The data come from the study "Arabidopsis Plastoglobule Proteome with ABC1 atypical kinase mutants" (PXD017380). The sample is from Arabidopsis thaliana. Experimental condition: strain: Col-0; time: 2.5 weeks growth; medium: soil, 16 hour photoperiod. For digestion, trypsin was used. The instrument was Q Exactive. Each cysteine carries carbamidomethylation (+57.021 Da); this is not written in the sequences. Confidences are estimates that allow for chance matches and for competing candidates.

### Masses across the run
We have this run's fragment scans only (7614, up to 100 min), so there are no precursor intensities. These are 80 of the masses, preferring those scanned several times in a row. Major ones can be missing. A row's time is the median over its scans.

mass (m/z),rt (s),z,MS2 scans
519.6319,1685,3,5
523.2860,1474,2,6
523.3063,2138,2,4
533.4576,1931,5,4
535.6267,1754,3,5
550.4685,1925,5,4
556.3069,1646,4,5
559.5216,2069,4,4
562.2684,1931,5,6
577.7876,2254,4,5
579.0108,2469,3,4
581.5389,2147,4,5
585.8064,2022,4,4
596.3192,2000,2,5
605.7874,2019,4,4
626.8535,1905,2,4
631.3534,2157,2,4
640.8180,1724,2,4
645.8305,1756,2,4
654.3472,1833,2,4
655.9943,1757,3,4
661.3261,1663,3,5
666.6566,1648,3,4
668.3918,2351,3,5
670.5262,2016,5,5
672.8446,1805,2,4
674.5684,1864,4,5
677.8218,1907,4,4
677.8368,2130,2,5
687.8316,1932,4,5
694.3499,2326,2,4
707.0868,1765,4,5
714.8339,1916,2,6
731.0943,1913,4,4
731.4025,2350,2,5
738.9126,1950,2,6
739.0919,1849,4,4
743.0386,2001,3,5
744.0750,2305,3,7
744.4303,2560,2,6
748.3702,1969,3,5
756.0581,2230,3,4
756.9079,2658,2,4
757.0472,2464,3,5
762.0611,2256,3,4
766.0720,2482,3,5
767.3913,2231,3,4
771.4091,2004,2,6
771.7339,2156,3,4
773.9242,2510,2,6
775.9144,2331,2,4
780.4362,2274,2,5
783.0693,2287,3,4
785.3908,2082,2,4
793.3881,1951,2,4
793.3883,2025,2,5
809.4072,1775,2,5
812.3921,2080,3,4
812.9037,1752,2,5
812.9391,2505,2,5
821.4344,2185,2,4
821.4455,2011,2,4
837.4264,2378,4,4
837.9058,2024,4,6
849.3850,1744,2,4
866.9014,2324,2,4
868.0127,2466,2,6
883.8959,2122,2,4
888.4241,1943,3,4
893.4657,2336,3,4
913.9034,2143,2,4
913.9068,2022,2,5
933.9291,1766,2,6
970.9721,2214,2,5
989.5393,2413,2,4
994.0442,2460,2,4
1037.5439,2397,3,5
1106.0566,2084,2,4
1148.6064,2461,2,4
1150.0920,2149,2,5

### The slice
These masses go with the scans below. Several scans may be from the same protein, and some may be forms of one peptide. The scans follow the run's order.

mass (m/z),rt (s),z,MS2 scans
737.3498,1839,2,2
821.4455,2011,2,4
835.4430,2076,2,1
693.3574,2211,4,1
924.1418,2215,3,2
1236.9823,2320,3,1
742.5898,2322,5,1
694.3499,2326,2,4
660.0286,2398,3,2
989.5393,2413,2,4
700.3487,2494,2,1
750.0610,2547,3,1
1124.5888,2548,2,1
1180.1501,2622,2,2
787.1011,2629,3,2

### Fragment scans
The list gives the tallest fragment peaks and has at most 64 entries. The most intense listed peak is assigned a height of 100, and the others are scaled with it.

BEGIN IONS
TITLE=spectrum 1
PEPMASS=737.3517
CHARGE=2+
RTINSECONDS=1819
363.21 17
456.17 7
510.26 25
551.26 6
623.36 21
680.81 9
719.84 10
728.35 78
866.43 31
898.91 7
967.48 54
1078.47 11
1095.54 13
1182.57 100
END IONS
Putative peptide: QYSQTQDLFTSR
Match confidence: 99%
Source protein: Uncharacterized aarF domain-containing protein kinase At5g05200, chloroplastic (At5g05200, Q9ASX5)
Identified fragments:
y4	510.26
precursor-H2O²⁺	728.35
y7	866.43
y8	967.48
y9	1095.54
y10	1182.57

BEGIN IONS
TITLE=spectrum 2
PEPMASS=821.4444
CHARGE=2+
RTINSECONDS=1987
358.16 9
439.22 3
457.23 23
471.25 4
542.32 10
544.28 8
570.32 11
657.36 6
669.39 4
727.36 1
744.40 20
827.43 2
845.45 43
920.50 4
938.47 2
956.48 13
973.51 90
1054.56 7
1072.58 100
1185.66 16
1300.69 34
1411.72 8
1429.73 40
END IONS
Putative peptide: LVEDIVQTSINTGPR
Match confidence: 99%
Source protein: Uncharacterized aarF domain-containing protein kinase At5g05200, chloroplastic (At5g05200, Q9ASX5)
Identified fragments:
b4-H2O	439.22
b4	457.23
a5	542.32
y5	544.28
b5	570.32
y6	657.36
y7	744.40
y8-H2O	827.43
y8	845.45
y9-NH3	956.48
y9	973.51
y10-H2O	1054.56
y10	1072.58
y11	1185.66
y12	1300.69
y13-H2O	1411.72
y13	1429.73

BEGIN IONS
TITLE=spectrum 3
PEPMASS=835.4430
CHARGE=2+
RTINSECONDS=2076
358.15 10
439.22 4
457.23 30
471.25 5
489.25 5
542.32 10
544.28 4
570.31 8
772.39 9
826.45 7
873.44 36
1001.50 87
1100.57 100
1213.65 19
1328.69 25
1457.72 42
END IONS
Against scan 2, the neutral mass is about 28.00 Da heavier. The peaks in common include scan 2's b4, b5 and y5. Shifted by that mass: that scan's y7 to 772.39, y8 to 873.44, y9 to 1001.50, y10 to 1100.57, y11 to 1213.65.
Putative peptide: LVEDIVQTS(+27.99)INTGPR
Match confidence: 80%
Other possibilities: LVEDIVQTSINT(+27.99)GPR (5%); none of these (15%)
The fragments leave the site open.
Source protein: Uncharacterized aarF domain-containing protein kinase At5g05200, chloroplastic (At5g05200, Q9ASX5)
Identified fragments for the leading candidate:
b4-H2O	439.22
b4	457.23
a5	542.32
y5	544.28
b5	570.31
y7	772.39
y8	873.44
y9	1001.50
y10	1100.57
y11	1213.65
y12	1328.69
y13	1457.72

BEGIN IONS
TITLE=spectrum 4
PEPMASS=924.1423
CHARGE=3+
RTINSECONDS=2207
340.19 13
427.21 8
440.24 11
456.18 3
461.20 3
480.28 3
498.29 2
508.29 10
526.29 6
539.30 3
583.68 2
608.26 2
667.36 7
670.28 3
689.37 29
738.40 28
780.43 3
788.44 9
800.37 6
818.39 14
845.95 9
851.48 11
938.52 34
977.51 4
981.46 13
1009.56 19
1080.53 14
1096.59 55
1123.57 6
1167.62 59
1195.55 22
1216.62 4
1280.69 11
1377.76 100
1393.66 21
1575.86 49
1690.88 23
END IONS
Putative peptide: PIESVYEYVDPTPIASASIAQVHGAR
Match confidence: 99%
Source protein: Uncharacterized aarF domain-containing protein kinase At5g05200, chloroplastic (At5g05200, Q9ASX5)
Identified fragments:
b3	340.19
y4	440.24
YEY internal	456.18
PTPIA internal	480.28
b5	526.29
y5	539.30
y6	667.36
y14²⁺	689.37
y7	738.40
y16²⁺	788.44
b7-H2O	800.37
b7	818.39
y17²⁺	845.95
y8	851.48
y9	938.52
b8	981.46
y10	1009.56
b9	1080.53
y11	1096.59
y12	1167.62
b10	1195.55
y13	1280.69
y14	1377.76
b12	1393.66
y16	1575.86
y17	1690.88

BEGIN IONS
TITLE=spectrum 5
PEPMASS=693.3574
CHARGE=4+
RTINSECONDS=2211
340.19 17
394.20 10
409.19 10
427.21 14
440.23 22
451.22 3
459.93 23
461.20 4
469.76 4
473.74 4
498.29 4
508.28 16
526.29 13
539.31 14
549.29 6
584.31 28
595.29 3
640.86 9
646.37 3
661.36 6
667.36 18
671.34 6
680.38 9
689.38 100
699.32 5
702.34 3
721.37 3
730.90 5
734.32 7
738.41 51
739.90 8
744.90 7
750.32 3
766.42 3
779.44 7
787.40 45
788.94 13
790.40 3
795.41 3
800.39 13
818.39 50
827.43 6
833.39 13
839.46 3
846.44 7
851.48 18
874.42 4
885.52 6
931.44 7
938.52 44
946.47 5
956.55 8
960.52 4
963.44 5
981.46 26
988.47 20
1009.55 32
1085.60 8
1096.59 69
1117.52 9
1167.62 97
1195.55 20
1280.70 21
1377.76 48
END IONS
The same neutral mass as scan 4, in a different charge state and at about the same time. Recurring here: that scan's y8, y9, y10, y11, y12, y13, y14 and y14²⁺.
Putative peptide: PIESVYEYVDPTPIASASIAQVHGAR
Match confidence: 99%
Source protein: Uncharacterized aarF domain-containing protein kinase At5g05200, chloroplastic (At5g05200, Q9ASX5)
Identified fragments:
b3	340.19
b4	427.21
y4	440.23
y14³⁺	459.93
y9²⁺	469.76
a5	498.29
b5-H2O	508.28
b5	526.29
y5	539.31
y12²⁺	584.31
y13²⁺	640.86
y6	667.36
b6-H2O	671.34
y14-H2O²⁺	680.38
y14²⁺	689.38
y7-NH3	721.37
y15-H2O²⁺	730.90
y7	738.41
y15²⁺	739.90
y16-H2O²⁺	779.44
a7	790.40
b7-H2O	800.39
b7	818.39
y8	851.48
y9	938.52
b8-H2O	963.44
b8	981.46
y10	1009.55
y11	1096.59
y12	1167.62
b10	1195.55
y13	1280.70
y14	1377.76

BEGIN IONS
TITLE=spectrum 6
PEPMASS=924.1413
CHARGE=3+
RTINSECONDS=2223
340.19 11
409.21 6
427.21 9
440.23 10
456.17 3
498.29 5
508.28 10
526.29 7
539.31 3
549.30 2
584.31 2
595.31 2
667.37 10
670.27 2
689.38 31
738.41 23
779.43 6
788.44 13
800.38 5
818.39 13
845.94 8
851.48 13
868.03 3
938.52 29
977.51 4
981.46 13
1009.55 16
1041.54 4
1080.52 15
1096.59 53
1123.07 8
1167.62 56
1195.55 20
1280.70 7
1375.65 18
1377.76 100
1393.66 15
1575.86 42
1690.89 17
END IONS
Same neutral mass as scan 5, at another charge and at about the same time. Recurring here: that scan's y9, y10, y11, y12, y12²⁺, y13, y14 and y14²⁺.
Putative peptide: PIESVYEYVDPTPIASASIAQVHGAR
Match confidence: 99%
Source protein: Uncharacterized aarF domain-containing protein kinase At5g05200, chloroplastic (At5g05200, Q9ASX5)
Identified fragments:
b3	340.19
b4-H2O	409.21
y4	440.23
b5-H2O	508.28
b5	526.29
y5	539.31
y12²⁺	584.31
y6	667.37
y14²⁺	689.38
y7	738.41
y16-H2O²⁺	779.43
y16²⁺	788.44
b7-H2O	800.38
b7	818.39
y17²⁺	845.94
y8	851.48
y9	938.52
b8	981.46
y10	1009.55
y20²⁺	1041.54
b9	1080.52
y11	1096.59
y21²⁺	1123.07
y12	1167.62
b10	1195.55
y13	1280.70
b12-H2O	1375.65
y14	1377.76
b12	1393.66
y16	1575.86
y17	1690.89

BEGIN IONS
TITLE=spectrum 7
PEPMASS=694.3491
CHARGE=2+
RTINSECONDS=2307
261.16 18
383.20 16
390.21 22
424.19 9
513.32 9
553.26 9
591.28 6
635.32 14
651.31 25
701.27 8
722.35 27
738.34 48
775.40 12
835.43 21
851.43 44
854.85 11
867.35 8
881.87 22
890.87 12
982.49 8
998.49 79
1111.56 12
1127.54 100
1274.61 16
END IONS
Putative peptide: IFEFLSP(+15.99)EFSR
Match confidence: 65%
Other possibilities: none of these (35%)
Source protein: Uncharacterized aarF domain-containing protein kinase At5g05200, chloroplastic (At5g05200, Q9ASX5), if the peptide is right
Identified fragments:
b2	261.16
FEF internal	424.19
y5	651.31
y6	738.34
y7	851.43
y8	998.49
y9	1127.54
y10	1274.61

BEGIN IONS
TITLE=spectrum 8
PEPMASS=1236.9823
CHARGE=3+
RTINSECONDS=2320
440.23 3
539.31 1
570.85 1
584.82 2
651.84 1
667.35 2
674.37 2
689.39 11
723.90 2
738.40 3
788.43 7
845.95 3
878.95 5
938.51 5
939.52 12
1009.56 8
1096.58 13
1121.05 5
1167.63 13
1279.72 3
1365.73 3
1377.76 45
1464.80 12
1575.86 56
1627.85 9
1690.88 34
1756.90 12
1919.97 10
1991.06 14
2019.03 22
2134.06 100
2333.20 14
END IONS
Against scan 4, the neutral mass is about 938.52 Da heavier. Recurring here: scan 4's y11, y12, y14, y14²⁺, y16, y16²⁺, y17 and y17²⁺. Moved by the same mass: scan 4's b5 to 1464.80 (b13 here), b7 to 1756.90 (b15 here), b8 to 1919.97 (b16 here), b9 to 2019.03 (b17 here), b10 to 2134.06 (b18 here).
Putative peptide: ILQEELGRPIESVYEYVDPTPIASASIAQVHGAR
Match confidence: 90%
Source protein: Uncharacterized aarF domain-containing protein kinase At5g05200, chloroplastic (At5g05200, Q9ASX5)
Identified fragments:
y5	539.31
b12-H2O²⁺	674.37
y14²⁺	689.39
b13-H2O²⁺	723.90
y7	738.40
y16²⁺	788.43
y17²⁺	845.95
b15²⁺	878.95
y9	938.51
b8	939.52
y10	1009.56
y11	1096.58
y12	1167.63
b12	1365.73
y14	1377.76
b13	1464.80
y16	1575.86
b14	1627.85
y17	1690.88
b15	1756.90
b16	1919.97
b17	2019.03
b18	2134.06

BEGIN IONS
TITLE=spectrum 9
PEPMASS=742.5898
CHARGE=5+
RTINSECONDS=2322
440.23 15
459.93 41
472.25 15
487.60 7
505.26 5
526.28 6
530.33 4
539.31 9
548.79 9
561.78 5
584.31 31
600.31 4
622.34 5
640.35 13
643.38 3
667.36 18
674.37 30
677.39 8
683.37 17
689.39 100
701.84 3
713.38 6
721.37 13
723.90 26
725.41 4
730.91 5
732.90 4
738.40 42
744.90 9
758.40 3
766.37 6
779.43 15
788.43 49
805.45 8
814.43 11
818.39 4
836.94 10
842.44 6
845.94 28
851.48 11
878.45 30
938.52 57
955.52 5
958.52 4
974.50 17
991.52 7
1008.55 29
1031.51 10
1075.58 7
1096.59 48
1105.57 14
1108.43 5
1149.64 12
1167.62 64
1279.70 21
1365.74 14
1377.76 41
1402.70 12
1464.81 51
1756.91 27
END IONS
The same neutral mass as scan 8, in a different charge state and at about the same time. The peaks in common include scan 8's y7, y9, y11, y12, y14, y14²⁺, y16²⁺ and y17²⁺.
Putative peptide: ILQEELGRPIESVYEYVDPTPIASASIAQVHGAR
Match confidence: 90%
Source protein: Uncharacterized aarF domain-containing protein kinase At5g05200, chloroplastic (At5g05200, Q9ASX5)
Identified fragments:
y4	440.23
y14³⁺	459.93
y5	539.31
y11²⁺	548.79
y12²⁺	584.31
y6	667.36
b12-H2O²⁺	674.37
b12²⁺	683.37
y14²⁺	689.39
y7-NH3	721.37
b13-H2O²⁺	723.90
y15-H2O²⁺	730.91
b13²⁺	732.90
y7	738.40
y16-H2O²⁺	779.43
y16²⁺	788.43
b14²⁺	814.43
y17-H2O²⁺	836.94
y17²⁺	845.94
y8	851.48
y9	938.52
y11	1096.59
b10	1149.64
y12	1167.62
b12	1365.74
y14	1377.76
b13	1464.81
b15	1756.91

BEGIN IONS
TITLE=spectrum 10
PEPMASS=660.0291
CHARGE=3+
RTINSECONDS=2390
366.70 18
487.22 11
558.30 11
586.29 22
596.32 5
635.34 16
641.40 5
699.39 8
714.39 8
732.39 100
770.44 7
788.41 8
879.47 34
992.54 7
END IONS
Putative peptide: LGQFIASAPTLFPPEYVK
Match confidence: 60%
Other possibilities: none of these (40%)
Source protein: Uncharacterized aarF domain-containing protein kinase At5g05200, chloroplastic (At5g05200, Q9ASX5), if the peptide is right
Identified fragments:
y6²⁺	366.70
PPEY internal	487.22
PPEYV internal	586.29
y5	635.34
b7-H2O	699.39
y6-H2O	714.39
y6	732.39
y7	879.47
y8	992.54

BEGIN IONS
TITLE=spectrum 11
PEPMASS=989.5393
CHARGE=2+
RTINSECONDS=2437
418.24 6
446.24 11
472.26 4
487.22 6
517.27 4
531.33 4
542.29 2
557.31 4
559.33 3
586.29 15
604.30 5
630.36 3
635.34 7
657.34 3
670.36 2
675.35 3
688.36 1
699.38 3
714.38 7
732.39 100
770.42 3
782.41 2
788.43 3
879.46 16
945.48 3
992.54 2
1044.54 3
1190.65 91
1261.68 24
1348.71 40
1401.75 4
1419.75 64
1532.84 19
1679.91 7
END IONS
Putative peptide: LGQFIASAPTLFPPEYVK
Match confidence: 99%
Source protein: Uncharacterized aarF domain-containing protein kinase At5g05200, chloroplastic (At5g05200, Q9ASX5)
Identified fragments:
b4	446.24
PPEY internal	487.22
a5	531.33
b5-NH3	542.29
b5	559.33
PPEYV internal	586.29
b6	630.36
y5	635.34
b7-H2O	699.38
y6-H2O	714.38
y6	732.39
b8-H2O	770.42
b8	788.43
y7	879.46
y8	992.54
y10	1190.65
y11	1261.68
y12	1348.71
y13-H2O	1401.75
y13	1419.75
y14	1532.84
y15	1679.91

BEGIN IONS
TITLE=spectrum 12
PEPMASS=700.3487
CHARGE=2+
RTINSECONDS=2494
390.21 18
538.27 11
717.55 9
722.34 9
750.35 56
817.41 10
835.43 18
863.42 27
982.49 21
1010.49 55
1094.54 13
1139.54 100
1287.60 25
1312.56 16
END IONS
Putative peptide: IFEFLS(+27.99)PEFSR
Match confidence: 60%
Other possibilities: IFEFLSPEFS(+27.99)R (25%); none of these (15%)
The fragments leave the site open.
Source protein: Uncharacterized aarF domain-containing protein kinase At5g05200, chloroplastic (At5g05200, Q9ASX5)
Identified fragments for the leading candidate:
b3	390.21
y4	538.27
y6	750.35
y7	863.42
y8	1010.49
y9	1139.54

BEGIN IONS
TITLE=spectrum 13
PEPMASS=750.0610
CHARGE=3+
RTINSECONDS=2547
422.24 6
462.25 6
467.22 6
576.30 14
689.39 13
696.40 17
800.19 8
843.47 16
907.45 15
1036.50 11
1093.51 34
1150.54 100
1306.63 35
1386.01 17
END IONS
Putative peptide: LVQGVQAFVGVGGEW(+31.99)LNDLSK
Match confidence: 90%
Source protein: Uncharacterized aarF domain-containing protein kinase At5g05200, chloroplastic (At5g05200, Q9ASX5)
Identified fragments:
y4	462.25
y5	576.30
y6	689.39
b7	696.40
b8	843.47
y7	907.45
y8	1036.50
y9	1093.51
y10	1150.54
y12	1306.63

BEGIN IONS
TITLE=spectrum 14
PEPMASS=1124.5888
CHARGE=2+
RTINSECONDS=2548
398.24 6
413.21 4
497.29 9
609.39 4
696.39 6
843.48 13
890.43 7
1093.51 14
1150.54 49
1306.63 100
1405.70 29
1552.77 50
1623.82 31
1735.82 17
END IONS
Putative peptide: LVQGVQAFVGVGGEW(+31.99)LNDLSK
Match confidence: 35%
Other possibilities: none of these (65%)
Source protein: Uncharacterized aarF domain-containing protein kinase At5g05200, chloroplastic (At5g05200, Q9ASX5), if the peptide is right
Identified fragments:
b4	398.24
b7	696.39
b8	843.48
y7-NH3	890.43
y9	1093.51
y10	1150.54
y12	1306.63
y13	1405.70
y14	1552.77
y15	1623.82

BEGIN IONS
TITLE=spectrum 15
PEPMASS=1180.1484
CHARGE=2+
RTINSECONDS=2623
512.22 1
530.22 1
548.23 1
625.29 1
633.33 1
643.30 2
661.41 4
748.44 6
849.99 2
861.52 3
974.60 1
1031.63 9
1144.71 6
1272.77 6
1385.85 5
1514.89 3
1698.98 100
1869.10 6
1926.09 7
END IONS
Putative peptide: STSASGGLPSELQLGLLSPLYLR
Match confidence: 99%
Source protein: Uncharacterized aarF domain-containing protein kinase At5g05200, chloroplastic (At5g05200, Q9ASX5)
Identified fragments:
b7-H2O	530.22
b7	548.23
b8-H2O	643.30
y5	661.41
y6	748.44
y15²⁺	849.99
y7	861.52
y8	974.60
y9	1031.63
y10	1144.71
y11	1272.77
y12	1385.85
y13	1514.89
y15	1698.98
y17	1869.10
y18	1926.09

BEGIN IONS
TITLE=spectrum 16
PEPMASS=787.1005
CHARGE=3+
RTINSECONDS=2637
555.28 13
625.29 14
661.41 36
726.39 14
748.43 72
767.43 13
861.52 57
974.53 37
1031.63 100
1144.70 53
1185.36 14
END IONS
The same neutral mass as scan 15, in a different charge state and at about the same time. Recurring here: that scan's y5, y6, y7, y9 and y10.
Putative peptide: STSASGGLPSELQLGLLSPLYLR
Match confidence: 60%
Other possibilities: none of these (40%)
Source protein: Uncharacterized aarF domain-containing protein kinase At5g05200, chloroplastic (At5g05200, Q9ASX5), if the peptide is right
Identified fragments:
y5	661.41
y6	748.43
y7	861.52
y9	1031.63
y10	1144.70

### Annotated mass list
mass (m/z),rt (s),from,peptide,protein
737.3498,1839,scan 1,QYSQTQDLFTSR,At5g05200
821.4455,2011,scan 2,LVEDIVQTSINTGPR,At5g05200
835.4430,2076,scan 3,LVEDIVQTS(+27.99)INTGPR (site uncertain),At5g05200
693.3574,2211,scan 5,PIESVYEYVDPTPIASASIAQVHGAR,At5g05200
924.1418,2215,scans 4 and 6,PIESVYEYVDPTPIASASIAQVHGAR,At5g05200
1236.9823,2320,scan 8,ILQEELGRPIESVYEYVDPTPIASASIAQVHGAR,At5g05200
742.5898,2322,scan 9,ILQEELGRPIESVYEYVDPTPIASASIAQVHGAR,At5g05200
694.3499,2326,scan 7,IFEFLSP(+15.99)EFSR (uncertain),"At5g05200, if the peptide is right"
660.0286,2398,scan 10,LGQFIASAPTLFPPEYVK (uncertain),"At5g05200, if the peptide is right"
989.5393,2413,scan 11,LGQFIASAPTLFPPEYVK,At5g05200
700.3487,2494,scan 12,IFEFLS(+27.99)PEFSR (site uncertain),At5g05200
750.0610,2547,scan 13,LVQGVQAFVGVGGEW(+31.99)LNDLSK,At5g05200
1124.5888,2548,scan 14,LVQGVQAFVGVGGEW(+31.99)LNDLSK (only a guess),"At5g05200, if the peptide is right"
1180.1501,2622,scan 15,STSASGGLPSELQLGLLSPLYLR,At5g05200
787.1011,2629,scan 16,STSASGGLPSELQLGLLSPLYLR (uncertain),"At5g05200, if the peptide is right"

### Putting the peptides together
- Scans 1, 2, 3, 4, 5, 6, 8, 9, 11, 12, 13 and 15: 8 peptides of Uncharacterized aarF domain-containing protein kinase At5g05200, chloroplastic (At5g05200, Q9ASX5). These scans cover residues 46-57, 68-82, 87-130, 143-160, 180-213 and 247-257 of its 540 residues. Scans 7, 10, 14 and 16 may belong here too.